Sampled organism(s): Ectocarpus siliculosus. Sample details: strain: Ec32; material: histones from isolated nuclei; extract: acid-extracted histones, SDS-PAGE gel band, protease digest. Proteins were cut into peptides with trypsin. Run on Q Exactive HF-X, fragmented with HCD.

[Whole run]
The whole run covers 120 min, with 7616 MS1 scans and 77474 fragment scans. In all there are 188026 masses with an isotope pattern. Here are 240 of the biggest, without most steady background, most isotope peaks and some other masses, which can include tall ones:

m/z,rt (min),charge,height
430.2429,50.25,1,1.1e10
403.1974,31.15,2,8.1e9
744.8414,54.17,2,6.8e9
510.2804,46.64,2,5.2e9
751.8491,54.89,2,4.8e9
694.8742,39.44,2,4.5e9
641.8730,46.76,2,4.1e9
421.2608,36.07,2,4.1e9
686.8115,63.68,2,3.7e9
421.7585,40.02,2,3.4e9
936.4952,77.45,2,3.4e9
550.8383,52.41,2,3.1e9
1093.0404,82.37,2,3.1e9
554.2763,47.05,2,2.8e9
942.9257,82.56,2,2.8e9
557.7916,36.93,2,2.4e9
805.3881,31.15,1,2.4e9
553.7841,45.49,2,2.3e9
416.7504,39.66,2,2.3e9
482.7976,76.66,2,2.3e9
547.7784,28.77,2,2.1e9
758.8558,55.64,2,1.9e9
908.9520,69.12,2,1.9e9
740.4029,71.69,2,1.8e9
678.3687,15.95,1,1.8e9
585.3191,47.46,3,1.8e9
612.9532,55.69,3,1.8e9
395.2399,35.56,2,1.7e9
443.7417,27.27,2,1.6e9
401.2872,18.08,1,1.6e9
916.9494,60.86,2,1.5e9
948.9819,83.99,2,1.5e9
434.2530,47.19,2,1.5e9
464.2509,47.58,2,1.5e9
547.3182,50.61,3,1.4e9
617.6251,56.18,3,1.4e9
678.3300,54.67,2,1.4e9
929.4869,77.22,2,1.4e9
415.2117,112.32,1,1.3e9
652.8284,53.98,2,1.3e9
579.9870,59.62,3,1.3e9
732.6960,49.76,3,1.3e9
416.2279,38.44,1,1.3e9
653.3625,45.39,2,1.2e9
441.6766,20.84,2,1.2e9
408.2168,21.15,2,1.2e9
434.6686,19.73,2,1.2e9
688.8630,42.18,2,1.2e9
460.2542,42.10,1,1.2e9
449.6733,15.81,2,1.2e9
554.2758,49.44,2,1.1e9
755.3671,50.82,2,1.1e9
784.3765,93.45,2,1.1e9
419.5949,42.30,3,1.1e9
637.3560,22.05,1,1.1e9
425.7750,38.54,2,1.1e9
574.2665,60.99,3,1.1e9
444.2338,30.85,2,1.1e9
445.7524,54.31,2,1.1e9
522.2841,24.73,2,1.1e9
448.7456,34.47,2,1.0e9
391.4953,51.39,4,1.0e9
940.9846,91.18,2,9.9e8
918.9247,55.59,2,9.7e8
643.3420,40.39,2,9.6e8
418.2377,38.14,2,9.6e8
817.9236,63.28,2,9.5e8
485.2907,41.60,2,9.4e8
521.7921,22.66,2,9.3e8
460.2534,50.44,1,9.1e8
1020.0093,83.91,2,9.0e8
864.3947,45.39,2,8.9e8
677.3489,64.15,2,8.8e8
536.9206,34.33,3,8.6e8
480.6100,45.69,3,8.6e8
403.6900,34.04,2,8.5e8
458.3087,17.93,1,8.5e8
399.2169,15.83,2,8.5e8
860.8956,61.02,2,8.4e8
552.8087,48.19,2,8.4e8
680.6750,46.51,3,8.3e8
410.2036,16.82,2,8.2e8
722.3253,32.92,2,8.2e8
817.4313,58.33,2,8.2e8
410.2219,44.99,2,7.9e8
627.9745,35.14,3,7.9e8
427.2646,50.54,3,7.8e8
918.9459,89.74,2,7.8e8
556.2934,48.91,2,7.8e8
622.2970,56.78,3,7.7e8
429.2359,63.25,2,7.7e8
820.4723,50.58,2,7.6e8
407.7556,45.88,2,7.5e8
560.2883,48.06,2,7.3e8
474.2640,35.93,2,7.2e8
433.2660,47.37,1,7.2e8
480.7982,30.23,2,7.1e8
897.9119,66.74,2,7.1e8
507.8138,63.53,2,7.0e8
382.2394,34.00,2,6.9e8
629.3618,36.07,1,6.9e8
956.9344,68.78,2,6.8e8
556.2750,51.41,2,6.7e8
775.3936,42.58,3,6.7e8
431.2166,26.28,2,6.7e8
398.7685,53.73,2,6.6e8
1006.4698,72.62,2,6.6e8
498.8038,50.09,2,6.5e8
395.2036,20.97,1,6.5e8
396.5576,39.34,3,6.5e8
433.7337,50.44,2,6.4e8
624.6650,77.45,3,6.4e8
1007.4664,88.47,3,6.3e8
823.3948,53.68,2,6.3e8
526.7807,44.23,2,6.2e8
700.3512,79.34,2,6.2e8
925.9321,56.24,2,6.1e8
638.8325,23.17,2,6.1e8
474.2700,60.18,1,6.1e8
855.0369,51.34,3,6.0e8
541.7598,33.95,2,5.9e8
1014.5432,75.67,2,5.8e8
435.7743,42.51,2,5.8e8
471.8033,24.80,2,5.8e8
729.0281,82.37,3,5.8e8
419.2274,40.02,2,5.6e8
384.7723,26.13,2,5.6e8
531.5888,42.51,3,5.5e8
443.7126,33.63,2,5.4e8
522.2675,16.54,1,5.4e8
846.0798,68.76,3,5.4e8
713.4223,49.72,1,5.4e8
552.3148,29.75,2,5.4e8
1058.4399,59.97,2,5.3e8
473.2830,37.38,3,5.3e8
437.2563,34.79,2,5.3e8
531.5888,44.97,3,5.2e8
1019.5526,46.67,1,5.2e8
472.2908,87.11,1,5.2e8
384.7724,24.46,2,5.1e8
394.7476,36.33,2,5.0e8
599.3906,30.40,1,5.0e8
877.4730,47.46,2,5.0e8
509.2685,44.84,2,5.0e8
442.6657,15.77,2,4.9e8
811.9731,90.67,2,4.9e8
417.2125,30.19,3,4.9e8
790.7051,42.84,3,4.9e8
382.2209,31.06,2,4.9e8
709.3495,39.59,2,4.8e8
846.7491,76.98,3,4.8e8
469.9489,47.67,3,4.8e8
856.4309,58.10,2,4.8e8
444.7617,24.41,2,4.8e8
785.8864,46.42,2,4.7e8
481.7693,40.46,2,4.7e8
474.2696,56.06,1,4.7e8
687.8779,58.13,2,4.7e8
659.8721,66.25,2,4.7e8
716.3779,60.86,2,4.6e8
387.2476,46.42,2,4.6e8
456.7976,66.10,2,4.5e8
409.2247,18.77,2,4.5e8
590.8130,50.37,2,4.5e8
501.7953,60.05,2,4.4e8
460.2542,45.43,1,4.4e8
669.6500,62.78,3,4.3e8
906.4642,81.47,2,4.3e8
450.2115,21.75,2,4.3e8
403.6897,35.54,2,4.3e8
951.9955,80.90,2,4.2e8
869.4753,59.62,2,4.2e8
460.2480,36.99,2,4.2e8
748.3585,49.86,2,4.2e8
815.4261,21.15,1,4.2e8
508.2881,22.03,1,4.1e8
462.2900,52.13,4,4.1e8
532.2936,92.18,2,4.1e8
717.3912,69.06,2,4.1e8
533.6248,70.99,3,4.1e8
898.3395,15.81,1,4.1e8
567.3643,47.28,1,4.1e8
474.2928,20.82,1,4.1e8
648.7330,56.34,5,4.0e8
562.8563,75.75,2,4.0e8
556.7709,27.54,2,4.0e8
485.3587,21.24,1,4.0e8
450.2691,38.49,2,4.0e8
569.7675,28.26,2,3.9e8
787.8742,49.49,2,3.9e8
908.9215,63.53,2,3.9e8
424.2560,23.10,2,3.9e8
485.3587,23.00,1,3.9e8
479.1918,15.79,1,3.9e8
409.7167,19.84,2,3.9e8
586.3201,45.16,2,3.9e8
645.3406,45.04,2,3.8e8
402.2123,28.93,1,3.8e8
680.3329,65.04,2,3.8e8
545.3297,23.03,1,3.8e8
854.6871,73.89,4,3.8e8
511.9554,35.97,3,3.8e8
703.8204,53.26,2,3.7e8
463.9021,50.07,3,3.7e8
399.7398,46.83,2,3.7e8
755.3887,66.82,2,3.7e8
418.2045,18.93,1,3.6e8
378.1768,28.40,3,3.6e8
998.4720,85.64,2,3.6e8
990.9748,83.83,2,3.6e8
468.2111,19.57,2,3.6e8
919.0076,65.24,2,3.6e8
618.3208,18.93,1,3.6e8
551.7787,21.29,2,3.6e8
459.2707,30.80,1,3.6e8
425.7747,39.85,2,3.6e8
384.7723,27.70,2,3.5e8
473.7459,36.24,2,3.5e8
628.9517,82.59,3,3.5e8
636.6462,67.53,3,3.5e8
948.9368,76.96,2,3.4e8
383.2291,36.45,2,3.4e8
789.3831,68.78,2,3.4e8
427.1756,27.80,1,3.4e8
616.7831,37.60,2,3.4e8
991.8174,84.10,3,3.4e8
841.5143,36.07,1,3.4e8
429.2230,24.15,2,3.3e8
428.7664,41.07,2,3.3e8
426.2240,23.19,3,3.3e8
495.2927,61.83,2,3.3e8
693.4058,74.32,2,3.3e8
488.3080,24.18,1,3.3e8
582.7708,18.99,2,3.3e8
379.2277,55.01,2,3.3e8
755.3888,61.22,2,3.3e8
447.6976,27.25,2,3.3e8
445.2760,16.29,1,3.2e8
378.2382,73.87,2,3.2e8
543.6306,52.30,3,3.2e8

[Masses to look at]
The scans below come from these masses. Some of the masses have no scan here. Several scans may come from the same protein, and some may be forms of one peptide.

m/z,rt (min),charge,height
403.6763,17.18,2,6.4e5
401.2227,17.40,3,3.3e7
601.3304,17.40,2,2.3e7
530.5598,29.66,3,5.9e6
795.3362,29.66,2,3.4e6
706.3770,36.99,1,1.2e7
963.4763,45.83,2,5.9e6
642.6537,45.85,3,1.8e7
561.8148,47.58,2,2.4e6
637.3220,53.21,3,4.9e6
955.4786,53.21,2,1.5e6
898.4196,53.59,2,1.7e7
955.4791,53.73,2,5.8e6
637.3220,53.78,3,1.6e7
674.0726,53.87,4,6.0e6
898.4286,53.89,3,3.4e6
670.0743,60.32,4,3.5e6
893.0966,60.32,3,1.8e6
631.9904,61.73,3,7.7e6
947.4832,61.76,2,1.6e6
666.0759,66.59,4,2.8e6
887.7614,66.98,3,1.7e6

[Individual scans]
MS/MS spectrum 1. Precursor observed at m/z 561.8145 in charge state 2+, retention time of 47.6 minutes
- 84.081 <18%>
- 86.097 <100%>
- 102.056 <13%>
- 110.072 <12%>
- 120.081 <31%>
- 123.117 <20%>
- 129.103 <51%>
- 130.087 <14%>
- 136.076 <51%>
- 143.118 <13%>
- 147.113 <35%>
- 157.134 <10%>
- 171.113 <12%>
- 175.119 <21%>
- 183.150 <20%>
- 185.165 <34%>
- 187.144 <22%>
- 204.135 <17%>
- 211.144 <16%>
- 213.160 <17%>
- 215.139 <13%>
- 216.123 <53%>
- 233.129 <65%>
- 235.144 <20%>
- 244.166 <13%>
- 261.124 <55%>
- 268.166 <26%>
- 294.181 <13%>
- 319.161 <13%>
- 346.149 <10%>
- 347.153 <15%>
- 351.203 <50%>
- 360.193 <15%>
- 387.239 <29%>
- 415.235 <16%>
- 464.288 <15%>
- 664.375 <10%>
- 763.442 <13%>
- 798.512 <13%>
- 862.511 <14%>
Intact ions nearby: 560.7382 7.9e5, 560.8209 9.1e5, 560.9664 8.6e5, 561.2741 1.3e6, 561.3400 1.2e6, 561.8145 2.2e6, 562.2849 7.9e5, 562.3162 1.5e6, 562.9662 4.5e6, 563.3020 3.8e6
Assigned peaks:
y1 +K	147.11
y6	664.38
y7 +V	763.44
y8 +V	862.51
b2 +PY	261.12
b3 +V	360.19
y1-H2O	129.10
y1-NH3	130.09
y8-CH4SO	798.51
a2	233.13
K-NH3 immonium	84.08
L/I immonium	86.10
Y immonium	136.08
Leading candidate: PYVVTGM[Oxidation]IVK
How sure: fair
Alternatives: none
Protein: Glutamine synthetase (Esi_0188_0004, D7FPA6), if the peptide is right

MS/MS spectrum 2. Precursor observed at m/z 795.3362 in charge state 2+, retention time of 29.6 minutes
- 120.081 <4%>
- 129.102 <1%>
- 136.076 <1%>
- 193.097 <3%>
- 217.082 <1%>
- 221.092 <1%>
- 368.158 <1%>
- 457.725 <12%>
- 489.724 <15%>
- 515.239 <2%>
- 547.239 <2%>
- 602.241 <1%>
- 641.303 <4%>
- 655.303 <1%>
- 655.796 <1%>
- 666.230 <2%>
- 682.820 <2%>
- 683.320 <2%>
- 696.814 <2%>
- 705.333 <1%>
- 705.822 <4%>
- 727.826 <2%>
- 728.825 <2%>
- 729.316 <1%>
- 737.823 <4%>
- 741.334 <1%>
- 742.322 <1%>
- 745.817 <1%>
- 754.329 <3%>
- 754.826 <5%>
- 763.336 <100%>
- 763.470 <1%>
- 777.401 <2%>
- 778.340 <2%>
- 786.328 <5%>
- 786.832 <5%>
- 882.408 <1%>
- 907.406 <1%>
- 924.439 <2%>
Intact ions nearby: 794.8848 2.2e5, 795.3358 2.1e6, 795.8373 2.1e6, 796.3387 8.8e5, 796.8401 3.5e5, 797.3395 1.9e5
Assigned peaks:
y6	666.23
y8(2+) +RR	489.72
y9(2+) +D	547.24
b2 +GY	221.09
b3 +F	368.16
b7	924.44
b11(2+)	655.30
b12(2+) +M[Oxidation]	728.83
y2-CH4SO	217.08
y6-CH4SO	602.24
y8-CH4SO(2+)	457.73
y9-CH4SO(2+)	515.24
b7-NH3	907.41
a2	193.10
p-CH4SO(2+)	763.34
p-H2O(2+)	786.33
p-NH3(2+)	786.83
F immonium	120.08
Y immonium	136.08
Leading candidate: GYFEDRRPSSNM[Oxidation]D
How sure: firm
Alternatives: none
Protein: Glutamine synthetase (Esi_0188_0004, D7FPA6)

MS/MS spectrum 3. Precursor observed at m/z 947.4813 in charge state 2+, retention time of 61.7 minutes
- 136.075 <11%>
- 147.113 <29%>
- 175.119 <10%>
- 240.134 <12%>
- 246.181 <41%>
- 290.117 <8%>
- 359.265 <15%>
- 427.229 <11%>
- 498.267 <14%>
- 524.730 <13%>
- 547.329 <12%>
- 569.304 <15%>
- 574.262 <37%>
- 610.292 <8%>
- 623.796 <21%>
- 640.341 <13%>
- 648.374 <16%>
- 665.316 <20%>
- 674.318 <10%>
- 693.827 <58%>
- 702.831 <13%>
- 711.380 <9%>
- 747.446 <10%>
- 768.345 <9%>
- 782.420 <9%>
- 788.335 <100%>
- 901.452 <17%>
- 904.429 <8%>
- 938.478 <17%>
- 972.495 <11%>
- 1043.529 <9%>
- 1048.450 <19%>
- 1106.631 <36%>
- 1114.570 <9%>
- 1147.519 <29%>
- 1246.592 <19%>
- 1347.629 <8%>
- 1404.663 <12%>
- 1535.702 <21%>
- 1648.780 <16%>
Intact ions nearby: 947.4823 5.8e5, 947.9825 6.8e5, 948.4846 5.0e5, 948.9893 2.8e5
Assigned peaks:
y1 +K	147.11
y2 +V	246.18
y3 +I	359.27
y5 +GM	547.33
y6 +T	648.37
y7 +V	747.45
y10 +PYV	1106.63
b7	788.34
b9 +PY	1048.45
b9(2+)	524.73
b10 +V	1147.52
b10(2+)	574.26
b11 +V	1246.59
b11(2+)	623.80
b12 +T	1347.63
b12(2+)	674.32
b13 +G	1404.66
b13(2+)	702.83
b14 +M	1535.70
b14(2+)	768.35
b15 +I	1648.78
b12-H2O(2+)	665.32
b13-H2O(2+)	693.83
p-H2O(2+)	938.48
internal TGM	290.12
Y immonium	136.08
Leading candidate: RPSSNMDPYVVTGMIVK
How sure: firm
Alternatives: none
Protein: Glutamine synthetase (Esi_0188_0004, D7FPA6)

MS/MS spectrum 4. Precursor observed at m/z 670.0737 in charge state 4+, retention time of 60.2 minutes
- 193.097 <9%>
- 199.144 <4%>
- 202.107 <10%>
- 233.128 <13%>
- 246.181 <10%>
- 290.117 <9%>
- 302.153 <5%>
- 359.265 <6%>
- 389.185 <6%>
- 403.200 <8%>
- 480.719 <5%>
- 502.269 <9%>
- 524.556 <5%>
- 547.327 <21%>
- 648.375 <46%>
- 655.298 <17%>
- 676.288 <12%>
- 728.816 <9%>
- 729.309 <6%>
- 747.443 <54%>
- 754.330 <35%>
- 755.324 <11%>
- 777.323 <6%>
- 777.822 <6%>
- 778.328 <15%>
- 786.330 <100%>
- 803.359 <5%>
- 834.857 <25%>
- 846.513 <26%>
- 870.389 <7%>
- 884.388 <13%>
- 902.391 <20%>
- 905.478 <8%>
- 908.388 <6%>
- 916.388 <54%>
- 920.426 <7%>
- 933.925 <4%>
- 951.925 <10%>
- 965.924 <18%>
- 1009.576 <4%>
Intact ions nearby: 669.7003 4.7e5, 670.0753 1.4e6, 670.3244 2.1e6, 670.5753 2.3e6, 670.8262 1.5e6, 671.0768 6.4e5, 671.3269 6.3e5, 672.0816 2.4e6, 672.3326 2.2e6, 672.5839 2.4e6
Compared with scan 3, the neutral mass is about 783.32 Da heavier. Shared peaks include scan 3's y2, y3, y5, y6 and y7. Moved by the same mass, divided by the ion's charge: scan 3's b9(2+) to 916.39 (b15(2+) here), b10(2+) to 965.92 (b16(2+) here).
Assigned peaks:
y2 +VK	246.18
y3 +I	359.27
y5 +GM	547.33
y6 +T	648.38
y7 +V	747.44
y8 +V	846.51
y9 +Y	1009.58
b11(2+)	655.30
b12(2+) +M[Oxidation]	728.82
b13(2+) +D	786.33
b13(3+)	524.56
b14(2+) +P	834.86
b15(2+) +Y	916.39
b16(2+) +V	965.92
b13-H2O(2+)	777.32
b13-NH3(2+)	777.82
a2	193.10
internal VV	199.14
internal TGM	290.12
internal GMI	302.15
internal VTGM	389.19
internal TGMI	403.20
Leading candidate: GYFEDRRPSSNM[Oxidation]DPYVVTGMIVK
How sure: good
Alternatives: none
Protein: Glutamine synthetase (Esi_0188_0004, D7FPA6)

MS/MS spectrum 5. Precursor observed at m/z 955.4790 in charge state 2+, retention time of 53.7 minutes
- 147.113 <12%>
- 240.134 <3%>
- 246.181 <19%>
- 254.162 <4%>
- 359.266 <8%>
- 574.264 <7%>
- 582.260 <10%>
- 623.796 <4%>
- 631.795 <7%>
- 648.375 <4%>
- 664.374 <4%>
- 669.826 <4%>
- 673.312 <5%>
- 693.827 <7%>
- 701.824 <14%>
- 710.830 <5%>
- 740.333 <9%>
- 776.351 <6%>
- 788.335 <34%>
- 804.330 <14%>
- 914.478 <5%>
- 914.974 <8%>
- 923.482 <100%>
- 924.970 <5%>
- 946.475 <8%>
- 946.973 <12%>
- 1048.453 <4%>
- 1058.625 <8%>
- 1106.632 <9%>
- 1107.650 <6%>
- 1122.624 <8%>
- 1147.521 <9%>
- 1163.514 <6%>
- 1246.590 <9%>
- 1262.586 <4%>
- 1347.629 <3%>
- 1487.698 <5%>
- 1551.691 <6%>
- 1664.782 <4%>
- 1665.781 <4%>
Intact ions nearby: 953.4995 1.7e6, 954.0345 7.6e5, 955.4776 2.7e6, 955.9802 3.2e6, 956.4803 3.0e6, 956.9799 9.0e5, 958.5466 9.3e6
Relative to scan 3, this peptide measures about 16.00 Da heavier. The peaks in common include that scan's b10, b10(2+), b11, b11(2+), b12, y1, y2 and y3. Moved by the same mass, divided by the ion's charge: scan 3's b14 to 1551.69, b14(2+) to 776.35, b15 to 1664.78, y6 to 664.37, y10 to 1122.62.
Assigned peaks:
y1 +K	147.11
y2 +V	246.18
y3 +I	359.27
y6 +TGM[Oxidation]	664.37
y10	1122.62
b2 +RP	254.16
b6	673.31
b7 +D	788.34
b9 +PY	1048.45
b10 +V	1147.52
b10(2+)	574.26
b11 +V	1246.59
b11(2+)	623.80
b12 +T	1347.63
b14 +GM[Oxidation]	1551.69
b14(2+)	776.35
b15 +I	1664.78
y10-CH4SO	1058.63
b13-H2O(2+)	693.83
b14-CH4SO	1487.70
p-CH4SO(2+)	923.48
p-H2O(2+)	946.48
p-NH3(2+)	946.97
b15+i	1665.78
Leading candidate: RPSSNMDPYVVTGM[Oxidation]IVK
How sure: good
Alternatives: none
Protein: Glutamine synthetase (Esi_0188_0004, D7FPA6)

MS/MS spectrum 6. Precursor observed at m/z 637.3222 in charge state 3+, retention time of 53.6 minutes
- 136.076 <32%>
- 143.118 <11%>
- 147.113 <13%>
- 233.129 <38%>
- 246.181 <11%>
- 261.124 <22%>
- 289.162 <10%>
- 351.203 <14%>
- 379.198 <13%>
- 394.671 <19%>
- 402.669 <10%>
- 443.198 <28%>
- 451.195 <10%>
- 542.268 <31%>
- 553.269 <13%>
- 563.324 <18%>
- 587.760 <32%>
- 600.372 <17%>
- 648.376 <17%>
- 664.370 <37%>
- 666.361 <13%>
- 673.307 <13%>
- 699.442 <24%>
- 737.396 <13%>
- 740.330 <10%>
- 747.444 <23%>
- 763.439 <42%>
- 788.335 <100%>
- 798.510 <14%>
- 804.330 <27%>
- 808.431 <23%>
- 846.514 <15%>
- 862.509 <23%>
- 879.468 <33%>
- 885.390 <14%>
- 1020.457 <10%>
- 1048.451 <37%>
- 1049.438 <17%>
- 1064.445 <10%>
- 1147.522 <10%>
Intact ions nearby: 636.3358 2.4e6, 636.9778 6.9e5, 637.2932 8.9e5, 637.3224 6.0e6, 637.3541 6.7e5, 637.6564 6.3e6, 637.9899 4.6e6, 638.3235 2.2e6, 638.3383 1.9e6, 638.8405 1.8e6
Same neutral mass as scan 5, at another charge and at about the same time. Recurring here: that scan's b6, b7, b9, b10, y1, y2 and y6.
Assigned peaks:
y1 +K	147.11
y2 +V	246.18
y5 +GM[Oxidation]I	563.32
y6 +T	664.37
y7 +V	763.44
y8 +V	862.51
b5	542.27
b6 +M	673.31
b7 +D	788.34
b7(2+)	394.67
b8 +P	885.39
b8(2+)	443.20
b9 +Y	1048.45
b10 +V	1147.52
y6-CH4SO	600.37
y7-CH4SO	699.44
y8-CH4SO	798.51
a9	1020.46
internal PY-CO	233.13
internal PY	261.12
Y immonium	136.08
Leading candidate: RPSSNMDPYVVTGM[Oxidation]IVK
How sure: firm
Alternatives: none
Protein: Glutamine synthetase (Esi_0188_0004, D7FPA6)

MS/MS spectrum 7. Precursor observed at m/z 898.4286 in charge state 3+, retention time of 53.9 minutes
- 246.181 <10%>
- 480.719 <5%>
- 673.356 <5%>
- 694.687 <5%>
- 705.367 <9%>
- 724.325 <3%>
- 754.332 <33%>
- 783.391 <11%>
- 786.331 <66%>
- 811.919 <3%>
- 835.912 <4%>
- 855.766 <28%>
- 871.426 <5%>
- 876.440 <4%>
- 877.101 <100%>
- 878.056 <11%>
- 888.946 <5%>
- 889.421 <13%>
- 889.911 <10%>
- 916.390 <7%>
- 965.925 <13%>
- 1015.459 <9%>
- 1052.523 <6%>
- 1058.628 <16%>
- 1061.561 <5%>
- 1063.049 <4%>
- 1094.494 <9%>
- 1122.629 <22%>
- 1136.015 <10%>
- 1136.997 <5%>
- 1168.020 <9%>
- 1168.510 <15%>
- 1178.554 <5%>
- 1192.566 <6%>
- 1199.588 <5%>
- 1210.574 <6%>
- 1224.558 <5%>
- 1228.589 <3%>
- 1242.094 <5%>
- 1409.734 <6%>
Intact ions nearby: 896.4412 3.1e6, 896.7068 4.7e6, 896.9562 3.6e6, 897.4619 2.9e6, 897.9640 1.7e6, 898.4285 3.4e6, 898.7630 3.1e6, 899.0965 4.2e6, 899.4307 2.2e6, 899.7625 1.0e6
Compared with scan 4, the neutral mass is about 16.00 Da heavier. Shared peaks include scan 4's b13(2+), b15(2+), b16(2+) and y2.
Assigned peaks:
y2 +VK	246.18
y10	1122.63
b13(2+)	786.33
b15(2+) +PY	916.39
b16(2+) +V	965.93
b17(2+) +V	1015.46
b19(2+) +TG	1094.49
b20(2+) +M[Oxidation]	1168.02
b21(2+) +I	1224.56
y10-CH4SO	1058.63
y21-NH3(2+)	1228.59
p-CH4SO(3+)	877.10
Leading candidate: GYFEDRRPSSNM[Oxidation]DPYVVTGM[Oxidation]IVK
How sure: good
Alternatives: none
Protein: Glutamine synthetase (Esi_0188_0004, D7FPA6)

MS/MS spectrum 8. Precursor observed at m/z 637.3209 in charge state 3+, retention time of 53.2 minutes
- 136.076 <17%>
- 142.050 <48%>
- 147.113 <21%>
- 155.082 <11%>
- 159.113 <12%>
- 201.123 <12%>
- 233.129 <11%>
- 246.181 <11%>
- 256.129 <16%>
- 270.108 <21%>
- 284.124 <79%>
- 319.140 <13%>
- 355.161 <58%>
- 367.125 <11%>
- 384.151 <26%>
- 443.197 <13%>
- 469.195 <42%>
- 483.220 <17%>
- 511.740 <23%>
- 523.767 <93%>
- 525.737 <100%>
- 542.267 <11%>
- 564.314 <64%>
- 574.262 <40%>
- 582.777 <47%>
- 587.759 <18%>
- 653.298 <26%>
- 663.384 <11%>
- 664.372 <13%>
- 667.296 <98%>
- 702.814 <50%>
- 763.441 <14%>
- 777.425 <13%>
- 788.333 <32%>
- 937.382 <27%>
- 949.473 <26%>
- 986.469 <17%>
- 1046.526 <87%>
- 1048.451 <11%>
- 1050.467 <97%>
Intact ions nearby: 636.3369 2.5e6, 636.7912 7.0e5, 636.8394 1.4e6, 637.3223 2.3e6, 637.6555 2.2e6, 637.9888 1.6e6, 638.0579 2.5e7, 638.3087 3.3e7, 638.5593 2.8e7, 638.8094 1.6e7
Same neutral mass as scan 5, at another charge. Shared peaks include scan 5's b7, b9, b10(2+), y1, y2 and y6.
Assigned peaks:
y1 +K	147.11
y2 +V	246.18
y6	664.37
y7 +V	763.44
b5	542.27
b7 +MD	788.33
b8(2+) +P	443.20
b9 +Y	1048.45
b10(2+) +V	574.26
Y immonium	136.08
Leading candidate: RPSSNMDPYVVTGM[Oxidation]IVK
How sure: good
Alternatives: none
Protein: Glutamine synthetase (Esi_0188_0004, D7FPA6)

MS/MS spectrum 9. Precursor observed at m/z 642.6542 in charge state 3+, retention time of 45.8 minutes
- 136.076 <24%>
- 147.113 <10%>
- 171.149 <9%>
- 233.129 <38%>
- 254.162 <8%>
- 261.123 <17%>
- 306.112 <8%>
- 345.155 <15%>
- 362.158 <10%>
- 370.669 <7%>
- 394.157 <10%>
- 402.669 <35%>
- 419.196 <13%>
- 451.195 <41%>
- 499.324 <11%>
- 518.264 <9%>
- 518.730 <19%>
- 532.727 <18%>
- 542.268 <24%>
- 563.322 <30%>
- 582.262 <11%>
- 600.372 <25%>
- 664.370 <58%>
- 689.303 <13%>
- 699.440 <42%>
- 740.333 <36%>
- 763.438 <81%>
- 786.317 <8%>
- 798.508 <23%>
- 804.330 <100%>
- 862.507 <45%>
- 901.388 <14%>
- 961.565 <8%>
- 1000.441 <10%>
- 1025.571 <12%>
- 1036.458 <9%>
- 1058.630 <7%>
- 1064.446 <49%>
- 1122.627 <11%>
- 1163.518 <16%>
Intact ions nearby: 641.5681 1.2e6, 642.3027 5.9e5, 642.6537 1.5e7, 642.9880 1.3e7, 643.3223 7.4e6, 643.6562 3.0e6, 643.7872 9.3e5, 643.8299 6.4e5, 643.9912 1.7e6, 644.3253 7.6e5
Compared with scan 6, the neutral mass is about 16.00 Da heavier. Shared peaks include scan 6's b5, y1, y5, y6, y7 and y8. Moved by the same mass, divided by the ion's charge: scan 6's b6 to 689.30, b7 to 804.33, b7(2+) to 402.67, b8 to 901.39, b8(2+) to 451.20.
Assigned peaks:
y1 +K	147.11
y5	563.32
y6 +T	664.37
y7 +V	763.44
y8 +V	862.51
y9 +Y	1025.57
y10 +P	1122.63
b2 +RP	254.16
b5 +SSN	542.27
b6 +M[Oxidation]	689.30
b6(2+)	345.16
b7 +D	804.33
b7(2+)	402.67
b8 +P	901.39
b8(2+)	451.20
b9 +Y	1064.45
b9(2+)	532.73
b10 +V	1163.52
b10(2+)	582.26
y5-CH4SO	499.32
y6-CH4SO	600.37
y7-CH4SO	699.44
y8-CH4SO	798.51
y9-CH4SO	961.57
y10-CH4SO	1058.63
b7-CH4SO	740.33
b7-H2O	786.32
b7-NH3(2+)	394.16
a9	1036.46
internal PY-CO	233.13
internal PY	261.12
internal TGM[Oxidation]	306.11
internal TGM[Oxidation]I	419.20
Y immonium	136.08
Leading candidate: RPSSNM[Oxidation]DPYVVTGM[Oxidation]IVK
How sure: firm
Alternatives: none
Protein: Glutamine synthetase (Esi_0188_0004, D7FPA6)

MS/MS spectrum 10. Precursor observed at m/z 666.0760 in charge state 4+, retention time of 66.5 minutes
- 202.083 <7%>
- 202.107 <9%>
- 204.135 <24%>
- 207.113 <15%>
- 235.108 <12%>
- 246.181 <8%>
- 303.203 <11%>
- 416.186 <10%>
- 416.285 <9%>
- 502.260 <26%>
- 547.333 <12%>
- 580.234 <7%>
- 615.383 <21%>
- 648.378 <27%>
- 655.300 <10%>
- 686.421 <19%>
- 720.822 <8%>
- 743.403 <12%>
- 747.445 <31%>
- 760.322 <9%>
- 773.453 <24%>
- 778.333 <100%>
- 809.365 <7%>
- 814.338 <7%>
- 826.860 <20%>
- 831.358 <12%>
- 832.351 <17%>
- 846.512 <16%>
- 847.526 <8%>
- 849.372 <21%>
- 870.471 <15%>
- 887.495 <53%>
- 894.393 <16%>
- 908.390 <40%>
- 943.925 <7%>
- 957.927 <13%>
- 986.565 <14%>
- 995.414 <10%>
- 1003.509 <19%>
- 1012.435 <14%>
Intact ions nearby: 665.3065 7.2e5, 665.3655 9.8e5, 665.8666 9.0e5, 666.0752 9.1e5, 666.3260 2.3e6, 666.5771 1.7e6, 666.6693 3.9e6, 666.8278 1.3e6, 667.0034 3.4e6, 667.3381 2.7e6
Compared with scan 4, the neutral mass is about 15.99 Da lighter. Recurring here: that scan's b11(2+), y2, y5, y6, y7 and y8. Moved by the same mass, divided by the ion's charge: scan 4's b12(2+) to 720.82, b13(2+) to 778.33, b14(2+) to 826.86, b15(2+) to 908.39, b16(2+) to 957.93.
Assigned peaks:
y2 +VK	246.18
y5 +GMI	547.33
y6 +T	648.38
y7 +V	747.45
y8 +V	846.51
b11(2+)	655.30
b12(2+) +M	720.82
b13(2+) +D	778.33
b14(2+) +P	826.86
b15(2+) +Y	908.39
b16(2+) +V	957.93
Leading candidate: GYFEDRRPSSNMDPYVVTGMIVK
How sure: good
Alternatives: none
Protein: Glutamine synthetase (Esi_0188_0004, D7FPA6)
Likely also present: YANSGSPTAYVNSAAQLVGK, 3+, precursor 666.67. Ions: y2 204.14, b2 235.11, y3 303.20, y4 416.29, b6 580.23, y6 615.38, y7 686.42, y8 773.45, b9 849.37, y9 887.50, y10 986.57, b10 1012.44

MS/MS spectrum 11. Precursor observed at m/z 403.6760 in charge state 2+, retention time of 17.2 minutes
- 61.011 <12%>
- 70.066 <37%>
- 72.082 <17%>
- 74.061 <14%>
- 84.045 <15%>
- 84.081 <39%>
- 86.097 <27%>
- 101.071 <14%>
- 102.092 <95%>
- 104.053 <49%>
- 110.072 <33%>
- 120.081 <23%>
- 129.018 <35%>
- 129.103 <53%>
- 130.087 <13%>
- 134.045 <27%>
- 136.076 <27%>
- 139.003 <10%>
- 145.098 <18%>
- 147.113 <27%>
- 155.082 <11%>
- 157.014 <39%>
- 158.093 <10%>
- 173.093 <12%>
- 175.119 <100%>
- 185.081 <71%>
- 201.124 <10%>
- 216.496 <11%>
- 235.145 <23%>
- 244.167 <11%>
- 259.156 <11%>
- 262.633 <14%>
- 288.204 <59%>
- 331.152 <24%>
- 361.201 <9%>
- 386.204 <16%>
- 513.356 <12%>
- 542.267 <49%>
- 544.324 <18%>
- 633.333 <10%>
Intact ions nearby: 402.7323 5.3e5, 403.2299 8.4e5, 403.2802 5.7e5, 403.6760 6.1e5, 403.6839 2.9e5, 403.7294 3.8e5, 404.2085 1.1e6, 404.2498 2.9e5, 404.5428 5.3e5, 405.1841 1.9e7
Assigned peaks: none made
Leading candidate: unidentified

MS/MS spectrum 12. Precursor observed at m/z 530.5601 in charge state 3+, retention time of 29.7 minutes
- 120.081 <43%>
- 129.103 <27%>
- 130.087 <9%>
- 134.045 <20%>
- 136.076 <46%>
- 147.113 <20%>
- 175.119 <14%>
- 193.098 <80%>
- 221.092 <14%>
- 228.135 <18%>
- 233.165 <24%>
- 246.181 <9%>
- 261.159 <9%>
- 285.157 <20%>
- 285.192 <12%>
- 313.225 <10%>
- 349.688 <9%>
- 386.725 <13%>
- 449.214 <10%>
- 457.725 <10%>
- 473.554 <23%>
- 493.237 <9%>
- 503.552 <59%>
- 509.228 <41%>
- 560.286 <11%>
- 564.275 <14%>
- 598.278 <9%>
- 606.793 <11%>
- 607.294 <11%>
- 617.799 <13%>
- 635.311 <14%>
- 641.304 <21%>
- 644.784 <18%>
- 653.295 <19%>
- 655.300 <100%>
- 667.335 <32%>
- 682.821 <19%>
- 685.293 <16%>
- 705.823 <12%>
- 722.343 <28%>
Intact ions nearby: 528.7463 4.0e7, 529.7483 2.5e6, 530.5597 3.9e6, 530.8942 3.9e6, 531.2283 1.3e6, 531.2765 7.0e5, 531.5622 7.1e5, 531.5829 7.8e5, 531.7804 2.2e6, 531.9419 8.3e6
Assigned peaks:
y1 +D	134.05
y11(2+)	685.29
b2 +GY	221.09
b10(2+)	598.28
b11(2+) +N	655.30
y11-CH4SO(2+)	653.30
a2	193.10
p-CH4SO(3+)	509.23
F immonium	120.08
Y immonium	136.08
Leading candidate: GYFEDRRPSSNM[Oxidation]D
How sure: tentative
Alternatives: none
Protein: Glutamine synthetase (Esi_0188_0004, D7FPA6), if the peptide is right

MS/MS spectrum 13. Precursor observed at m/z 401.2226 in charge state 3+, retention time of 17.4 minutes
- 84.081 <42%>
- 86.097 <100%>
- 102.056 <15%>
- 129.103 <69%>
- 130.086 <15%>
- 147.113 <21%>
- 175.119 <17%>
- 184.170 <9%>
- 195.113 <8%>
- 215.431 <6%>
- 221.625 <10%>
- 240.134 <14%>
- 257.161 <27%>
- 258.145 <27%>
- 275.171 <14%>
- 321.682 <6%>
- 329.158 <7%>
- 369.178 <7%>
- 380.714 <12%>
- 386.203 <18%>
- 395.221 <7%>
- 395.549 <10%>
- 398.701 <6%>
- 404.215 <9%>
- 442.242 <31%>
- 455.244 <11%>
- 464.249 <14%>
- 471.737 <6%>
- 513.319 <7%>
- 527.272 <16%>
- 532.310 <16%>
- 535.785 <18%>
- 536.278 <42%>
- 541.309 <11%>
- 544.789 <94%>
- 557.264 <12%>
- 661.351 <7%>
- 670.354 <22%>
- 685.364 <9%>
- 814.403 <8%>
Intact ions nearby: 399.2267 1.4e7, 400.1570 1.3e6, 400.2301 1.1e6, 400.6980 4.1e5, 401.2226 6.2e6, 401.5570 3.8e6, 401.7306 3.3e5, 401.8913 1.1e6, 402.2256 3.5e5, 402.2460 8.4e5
Assigned peaks:
y1 +K	147.11
y2 +Q	275.17
y3 +E	404.22
y4 +K	532.31
y5 +E	661.35
y6(2+) +V	380.71
y9(2+) +GRD	544.79
b4	442.24
b4(2+)	221.63
b5 +V	541.31
b6 +E	670.35
b8(2+) +KE	464.25
y1-H2O	129.10
y1-NH3	130.09
y2-H2O	257.16
y2-NH3	258.15
y3-H2O	386.20
y9-H2O(2+)	535.79
y9-NH3(2+)	536.28
b8-H2O(2+)	455.24
a5	513.32
p-H2O(3+)	395.22
p-NH3(3+)	395.55
internal GRD	329.16
K-NH3 immonium	84.08
L/I immonium	86.10
E immonium	102.06
Leading candidate: IGRDVEKEQK
How sure: firm
Alternatives: none
Protein: Glutamine synthetase (Esi_0188_0004, D7FPA6)

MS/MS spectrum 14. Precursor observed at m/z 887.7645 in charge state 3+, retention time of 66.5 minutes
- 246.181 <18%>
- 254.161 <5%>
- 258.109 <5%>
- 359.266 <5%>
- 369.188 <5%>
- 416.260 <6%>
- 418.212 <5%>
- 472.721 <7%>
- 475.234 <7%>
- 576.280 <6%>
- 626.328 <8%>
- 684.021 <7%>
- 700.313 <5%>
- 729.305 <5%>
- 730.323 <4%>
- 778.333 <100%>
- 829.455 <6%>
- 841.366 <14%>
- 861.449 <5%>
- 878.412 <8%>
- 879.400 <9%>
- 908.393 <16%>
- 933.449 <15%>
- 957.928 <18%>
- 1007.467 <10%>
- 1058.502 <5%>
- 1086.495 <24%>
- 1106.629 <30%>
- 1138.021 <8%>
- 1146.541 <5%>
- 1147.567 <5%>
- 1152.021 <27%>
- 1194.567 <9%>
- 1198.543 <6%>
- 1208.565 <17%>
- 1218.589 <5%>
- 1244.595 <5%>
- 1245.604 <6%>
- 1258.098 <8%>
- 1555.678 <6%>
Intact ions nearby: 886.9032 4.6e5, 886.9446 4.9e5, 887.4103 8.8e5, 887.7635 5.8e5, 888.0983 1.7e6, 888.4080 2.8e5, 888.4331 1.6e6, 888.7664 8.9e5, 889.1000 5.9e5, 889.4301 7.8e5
Same neutral mass as scan 10, at another charge and at about the same time. Recurring here: that scan's b13(2+), b15(2+), b16(2+) and y2.
Assigned peaks:
y2 +VK	246.18
y3 +I	359.27
y10	1106.63
y20(2+)	1147.57
b13	1555.68
b13(2+)	778.33
b15(2+) +PY	908.39
b16(2+) +V	957.93
b17(2+) +V	1007.47
b19(2+) +TG	1086.50
b20(2+) +M	1152.02
b21(2+) +I	1208.57
b22(2+) +V	1258.10
internal RP	254.16
Leading candidate: GYFEDRRPSSNMDPYVVTGMIVK
How sure: good
Alternatives: none
Protein: Glutamine synthetase (Esi_0188_0004, D7FPA6)

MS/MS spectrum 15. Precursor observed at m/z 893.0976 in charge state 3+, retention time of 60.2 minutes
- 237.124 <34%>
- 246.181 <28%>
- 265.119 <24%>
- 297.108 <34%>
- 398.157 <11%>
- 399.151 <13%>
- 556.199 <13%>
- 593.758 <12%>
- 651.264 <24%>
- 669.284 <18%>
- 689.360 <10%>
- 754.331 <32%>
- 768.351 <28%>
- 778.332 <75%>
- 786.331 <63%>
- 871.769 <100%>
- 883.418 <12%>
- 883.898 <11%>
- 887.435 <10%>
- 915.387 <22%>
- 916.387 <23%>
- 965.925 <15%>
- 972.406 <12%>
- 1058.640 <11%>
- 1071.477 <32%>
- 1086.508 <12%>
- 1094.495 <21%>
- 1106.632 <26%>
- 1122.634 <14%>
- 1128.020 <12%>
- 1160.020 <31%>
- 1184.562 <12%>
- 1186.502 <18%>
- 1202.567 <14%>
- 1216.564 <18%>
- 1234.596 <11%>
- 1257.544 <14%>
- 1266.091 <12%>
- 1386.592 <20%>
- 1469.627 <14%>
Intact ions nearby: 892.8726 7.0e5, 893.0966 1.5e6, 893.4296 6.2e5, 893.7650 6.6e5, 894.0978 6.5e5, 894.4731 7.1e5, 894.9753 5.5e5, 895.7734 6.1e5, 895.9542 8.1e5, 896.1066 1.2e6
The same neutral mass as scan 4, in a different charge state and at about the same time. Shared peaks include that scan's b13(2+), b15(2+), b16(2+) and y2.
Assigned peaks:
y2 +VK	246.18
y10	1106.63
b13(2+)	786.33
b15(2+) +PY	916.39
b16(2+) +V	965.93
b19(2+) +VTG	1094.50
b20(2+) +M	1160.02
b21(2+) +I	1216.56
b22(2+) +V	1266.09
p-CH4SO(3+)	871.77
Leading candidate: GYFEDRRPSSNM[Oxidation]DPYVVTGMIVK
How sure: good
Alternatives: none
Protein: Glutamine synthetase (Esi_0188_0004, D7FPA6)

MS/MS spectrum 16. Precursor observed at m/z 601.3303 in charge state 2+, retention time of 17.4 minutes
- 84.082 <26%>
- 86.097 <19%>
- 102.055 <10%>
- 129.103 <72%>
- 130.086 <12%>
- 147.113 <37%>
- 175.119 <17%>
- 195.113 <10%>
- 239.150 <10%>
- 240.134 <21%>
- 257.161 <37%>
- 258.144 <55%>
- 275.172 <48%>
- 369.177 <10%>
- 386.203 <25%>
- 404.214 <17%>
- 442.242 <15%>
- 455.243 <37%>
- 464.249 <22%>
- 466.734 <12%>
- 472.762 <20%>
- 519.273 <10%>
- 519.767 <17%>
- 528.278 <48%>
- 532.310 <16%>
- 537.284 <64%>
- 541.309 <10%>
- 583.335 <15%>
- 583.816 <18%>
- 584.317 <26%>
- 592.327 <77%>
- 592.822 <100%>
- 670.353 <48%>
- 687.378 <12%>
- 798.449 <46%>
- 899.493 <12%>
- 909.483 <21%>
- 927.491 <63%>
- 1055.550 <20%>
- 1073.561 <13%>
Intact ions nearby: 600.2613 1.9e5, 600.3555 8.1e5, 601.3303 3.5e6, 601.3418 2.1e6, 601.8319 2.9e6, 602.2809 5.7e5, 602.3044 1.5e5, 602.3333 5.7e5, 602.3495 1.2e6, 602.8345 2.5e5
The same neutral mass as scan 13, at another charge and at about the same time. Shared peaks include that scan's b4, b5, b6, b8(2+), y1, y2, y3 and y4.
Assigned peaks:
y1 +K	147.11
y2 +Q	275.17
y3 +E	404.21
y4 +K	532.31
b4	442.24
b5 +V	541.31
b6 +E	670.35
b7 +K	798.45
b8 +E	927.49
b8(2+)	464.25
b9 +Q	1055.55
b9(2+)	528.28
y1-H2O	129.10
y1-NH3	130.09
y2-H2O	257.16
y2-NH3	258.14
y3-H2O	386.20
b8-H2O	909.48
b8-H2O(2+)	455.24
b9-H2O(2+)	519.27
b9-NH3(2+)	519.77
a8	899.49
p-H2O(2+)	592.33
p-NH3(2+)	592.82
K-NH3 immonium	84.08
L/I immonium	86.10
E immonium	102.06
Leading candidate: IGRDVEKEQK
How sure: firm
Alternatives: none
Protein: Glutamine synthetase (Esi_0188_0004, D7FPA6)

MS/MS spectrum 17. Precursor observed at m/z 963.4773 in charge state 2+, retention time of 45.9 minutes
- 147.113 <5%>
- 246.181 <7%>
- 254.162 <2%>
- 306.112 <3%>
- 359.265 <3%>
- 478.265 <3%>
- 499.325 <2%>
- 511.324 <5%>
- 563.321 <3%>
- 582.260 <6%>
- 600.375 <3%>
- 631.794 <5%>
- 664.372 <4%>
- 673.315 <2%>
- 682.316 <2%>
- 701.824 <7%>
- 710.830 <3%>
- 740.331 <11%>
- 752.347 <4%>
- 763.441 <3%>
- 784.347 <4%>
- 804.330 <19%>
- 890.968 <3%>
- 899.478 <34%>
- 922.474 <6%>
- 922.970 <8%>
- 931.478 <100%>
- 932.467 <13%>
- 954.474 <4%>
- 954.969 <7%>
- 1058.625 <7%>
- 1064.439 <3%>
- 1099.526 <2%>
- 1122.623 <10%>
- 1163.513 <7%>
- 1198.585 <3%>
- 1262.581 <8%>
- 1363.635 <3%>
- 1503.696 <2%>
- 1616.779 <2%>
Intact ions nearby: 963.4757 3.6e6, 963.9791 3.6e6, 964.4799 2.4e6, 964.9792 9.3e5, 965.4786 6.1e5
Same neutral mass as scan 9, in a different charge state and at about the same time. Shared peaks include that scan's b9, b10, b10(2+), y1, y5, y6, y7 and y10.
Assigned peaks:
y1 +K	147.11
y2 +V	246.18
y3 +I	359.27
y5 +GM[Oxidation]	563.32
y6 +T	664.37
y7 +V	763.44
y10 +PYV	1122.62
b2 +RP	254.16
b7	804.33
b9 +PY	1064.44
b10 +V	1163.51
b10(2+)	582.26
b11 +V	1262.58
b11(2+)	631.79
b12 +T	1363.64
b12(2+)	682.32
b13(2+) +G	710.83
b14(2+) +M[Oxidation]	784.35
y5-CH4SO	499.33
y6-CH4SO	600.38
y10-CH4SO	1058.63
b7-CH4SO	740.33
b11-CH4SO	1198.59
b12-H2O(2+)	673.32
b13-H2O(2+)	701.82
b14-CH4SO	1503.70
b15-CH4SO	1616.78
p-CH4SO(2+)	931.48
p-H2O(2+)	954.47
p-NH3(2+)	954.97
internal TGM[Oxidation]	306.11
Leading candidate: RPSSNM[Oxidation]DPYVVTGM[Oxidation]IVK
How sure: firm
Alternatives: none
Protein: Glutamine synthetase (Esi_0188_0004, D7FPA6)

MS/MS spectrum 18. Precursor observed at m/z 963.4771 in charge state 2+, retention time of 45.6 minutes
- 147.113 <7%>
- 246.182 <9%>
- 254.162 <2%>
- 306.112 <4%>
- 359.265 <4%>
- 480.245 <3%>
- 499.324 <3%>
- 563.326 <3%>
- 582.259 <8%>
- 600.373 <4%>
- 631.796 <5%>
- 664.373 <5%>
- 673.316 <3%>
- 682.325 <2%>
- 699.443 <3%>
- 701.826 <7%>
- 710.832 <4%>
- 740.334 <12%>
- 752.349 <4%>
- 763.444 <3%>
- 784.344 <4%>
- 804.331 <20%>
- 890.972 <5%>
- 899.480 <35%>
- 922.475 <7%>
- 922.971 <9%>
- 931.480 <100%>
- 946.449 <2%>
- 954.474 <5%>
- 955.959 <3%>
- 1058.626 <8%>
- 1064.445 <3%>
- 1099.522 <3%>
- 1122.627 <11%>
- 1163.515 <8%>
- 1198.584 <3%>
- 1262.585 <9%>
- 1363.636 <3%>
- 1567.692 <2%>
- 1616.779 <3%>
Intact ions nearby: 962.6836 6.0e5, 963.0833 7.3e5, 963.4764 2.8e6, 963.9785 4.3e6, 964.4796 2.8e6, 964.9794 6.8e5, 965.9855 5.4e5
Same precursor as scan 17 and at about the same time. Shared peaks include that scan's b14(2+), y1, y2, y3, y5, y6, y7 and y10.
Assigned peaks:
y1 +K	147.11
y2 +V	246.18
y3 +I	359.27
y5 +GM[Oxidation]	563.33
y6 +T	664.37
y7 +V	763.44
y10 +PYV	1122.63
b2 +RP	254.16
b7	804.33
b9 +PY	1064.45
b10 +V	1163.52
b10(2+)	582.26
b11 +V	1262.59
b11(2+)	631.80
b12 +T	1363.64
b12(2+)	682.33
b13(2+) +G	710.83
b14 +M[Oxidation]	1567.69
b14(2+)	784.34
y5-CH4SO	499.32
y6-CH4SO	600.37
y7-CH4SO	699.44
y10-CH4SO	1058.63
b7-CH4SO	740.33
b10-CH4SO	1099.52
b11-CH4SO	1198.58
b12-H2O(2+)	673.32
b13-H2O(2+)	701.83
b15-CH4SO	1616.78
p-CH4SO(2+)	931.48
p-H2O(2+)	954.47
internal TGM[Oxidation]	306.11
Leading candidate: RPSSNM[Oxidation]DPYVVTGM[Oxidation]IVK
How sure: firm
Alternatives: none
Protein: Glutamine synthetase (Esi_0188_0004, D7FPA6)

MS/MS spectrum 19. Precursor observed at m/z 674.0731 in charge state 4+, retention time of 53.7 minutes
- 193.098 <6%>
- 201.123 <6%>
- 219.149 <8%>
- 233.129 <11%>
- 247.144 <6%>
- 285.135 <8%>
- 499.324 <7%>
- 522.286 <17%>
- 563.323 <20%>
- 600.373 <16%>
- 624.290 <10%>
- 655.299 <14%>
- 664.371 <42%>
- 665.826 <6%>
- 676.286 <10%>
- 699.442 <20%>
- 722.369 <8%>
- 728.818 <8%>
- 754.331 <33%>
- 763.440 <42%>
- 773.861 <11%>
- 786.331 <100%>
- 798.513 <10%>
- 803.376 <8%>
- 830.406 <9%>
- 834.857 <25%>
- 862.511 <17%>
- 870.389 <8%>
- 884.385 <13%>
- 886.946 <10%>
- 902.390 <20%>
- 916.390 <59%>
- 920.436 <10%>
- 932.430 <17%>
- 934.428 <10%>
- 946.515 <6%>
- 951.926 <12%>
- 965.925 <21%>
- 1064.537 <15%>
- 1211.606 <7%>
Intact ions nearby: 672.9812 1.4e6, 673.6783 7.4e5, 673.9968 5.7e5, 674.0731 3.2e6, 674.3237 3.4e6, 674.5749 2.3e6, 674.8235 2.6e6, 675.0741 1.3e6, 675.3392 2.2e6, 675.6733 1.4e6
Same neutral mass as scan 7, at another charge and at about the same time. The peaks in common include that scan's b13(2+), b15(2+) and b16(2+).
Assigned peaks:
y5	563.32
y6 +T	664.37
y7 +V	763.44
y8 +V	862.51
b11(2+)	655.30
b12(2+) +M[Oxidation]	728.82
b13(2+) +D	786.33
b14(2+) +P	834.86
b15(2+) +Y	916.39
b16(2+) +V	965.93
y5-CH4SO	499.32
y6-CH4SO	600.37
y7-CH4SO	699.44
y8-CH4SO	798.51
a2	193.10
internal VT	201.12
Leading candidate: GYFEDRRPSSNM[Oxidation]DPYVVTGM[Oxidation]IVK
How sure: good
Alternatives: none
Protein: Glutamine synthetase (Esi_0188_0004, D7FPA6)

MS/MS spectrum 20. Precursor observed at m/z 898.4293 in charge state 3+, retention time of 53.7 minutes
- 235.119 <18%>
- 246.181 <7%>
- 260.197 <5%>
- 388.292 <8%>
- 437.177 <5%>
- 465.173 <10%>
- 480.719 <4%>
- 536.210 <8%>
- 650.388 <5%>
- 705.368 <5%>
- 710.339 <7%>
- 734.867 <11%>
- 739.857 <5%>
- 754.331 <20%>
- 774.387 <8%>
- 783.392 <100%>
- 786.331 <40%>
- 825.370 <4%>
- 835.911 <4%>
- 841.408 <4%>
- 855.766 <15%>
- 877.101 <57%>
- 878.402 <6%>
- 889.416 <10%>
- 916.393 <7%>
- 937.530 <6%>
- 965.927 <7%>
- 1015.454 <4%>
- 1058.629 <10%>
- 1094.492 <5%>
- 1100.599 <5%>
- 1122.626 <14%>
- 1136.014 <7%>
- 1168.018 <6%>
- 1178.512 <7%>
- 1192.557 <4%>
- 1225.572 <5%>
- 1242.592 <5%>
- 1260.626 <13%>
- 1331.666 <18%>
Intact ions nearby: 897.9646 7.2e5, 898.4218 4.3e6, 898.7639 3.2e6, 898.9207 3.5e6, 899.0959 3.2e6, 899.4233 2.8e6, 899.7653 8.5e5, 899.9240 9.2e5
Same precursor as scan 7 and at about the same time. Shared peaks include scan 7's b13(2+), b15(2+), b16(2+), b17(2+), b19(2+), b20(2+), y2 and y10.
Assigned peaks:
y2 +VK	246.18
y10	1122.63
b13(2+)	786.33
b15(2+) +PY	916.39
b16(2+) +V	965.93
b17(2+) +V	1015.45
b19(2+) +TG	1094.49
b20(2+) +M[Oxidation]	1168.02
y10-CH4SO	1058.63
b10-NH3	1178.51
p-CH4SO(3+)	877.10
Leading candidate: GYFEDRRPSSNM[Oxidation]DPYVVTGM[Oxidation]IVK
How sure: good
Alternatives: none
Protein: Glutamine synthetase (Esi_0188_0004, D7FPA6)
Likely also present: DDPHAC[Carbamidomethyl]YSTVFDKLK, 2+, precursor 898.42. Ions: y2 260.20, y3 388.29, b4 465.17, b5 536.21, y5 650.39, y9 1100.60, y10 1260.63, y11 1331.67

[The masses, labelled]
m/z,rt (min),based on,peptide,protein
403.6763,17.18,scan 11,unlabelled,-
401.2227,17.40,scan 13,IGRDVEKEQK,Glutamine synthetase (D7FPA6)
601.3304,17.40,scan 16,IGRDVEKEQK,Glutamine synthetase (D7FPA6)
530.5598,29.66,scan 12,GYFEDRRPSSNM[Oxidation]D (only a guess),"Glutamine synthetase (D7FPA6), if the peptide is right"
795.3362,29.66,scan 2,GYFEDRRPSSNM[Oxidation]D,Glutamine synthetase (D7FPA6)
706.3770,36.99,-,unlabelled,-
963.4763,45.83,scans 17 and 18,RPSSNM[Oxidation]DPYVVTGM[Oxidation]IVK,Glutamine synthetase (D7FPA6)
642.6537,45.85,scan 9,RPSSNM[Oxidation]DPYVVTGM[Oxidation]IVK,Glutamine synthetase (D7FPA6)
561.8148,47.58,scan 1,PYVVTGM[Oxidation]IVK (uncertain),"Glutamine synthetase (D7FPA6), if the peptide is right"
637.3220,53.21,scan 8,RPSSNMDPYVVTGM[Oxidation]IVK,Glutamine synthetase (D7FPA6)
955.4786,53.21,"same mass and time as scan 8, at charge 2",RPSSNMDPYVVTGM[Oxidation]IVK,Glutamine synthetase (D7FPA6)
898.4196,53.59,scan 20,GYFEDRRPSSNM[Oxidation]DPYVVTGM[Oxidation]IVK,Glutamine synthetase (D7FPA6)
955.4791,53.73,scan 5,RPSSNMDPYVVTGM[Oxidation]IVK,Glutamine synthetase (D7FPA6)
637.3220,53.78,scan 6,RPSSNMDPYVVTGM[Oxidation]IVK,Glutamine synthetase (D7FPA6)
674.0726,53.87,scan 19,GYFEDRRPSSNM[Oxidation]DPYVVTGM[Oxidation]IVK,Glutamine synthetase (D7FPA6)
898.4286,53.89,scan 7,GYFEDRRPSSNM[Oxidation]DPYVVTGM[Oxidation]IVK,Glutamine synthetase (D7FPA6)
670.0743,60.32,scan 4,GYFEDRRPSSNM[Oxidation]DPYVVTGMIVK,Glutamine synthetase (D7FPA6)
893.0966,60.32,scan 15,GYFEDRRPSSNM[Oxidation]DPYVVTGMIVK,Glutamine synthetase (D7FPA6)
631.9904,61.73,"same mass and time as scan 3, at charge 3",RPSSNMDPYVVTGMIVK,Glutamine synthetase (D7FPA6)
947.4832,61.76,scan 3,RPSSNMDPYVVTGMIVK,Glutamine synthetase (D7FPA6)
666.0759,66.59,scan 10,GYFEDRRPSSNMDPYVVTGMIVK,Glutamine synthetase (D7FPA6)
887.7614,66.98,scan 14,GYFEDRRPSSNMDPYVVTGMIVK,Glutamine synthetase (D7FPA6)

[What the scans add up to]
- Scans 2, 3, 4, 5, 6, 7, 8, 9, 10, 13, 14, 15, 16, 17, 18, 19 and 20: 4 peptides of Glutamine synthetase (Esi_0188_0004, D7FPA6). These scans cover residues 327-359 of its 363 residues. Scans 1 and 12 may belong here too.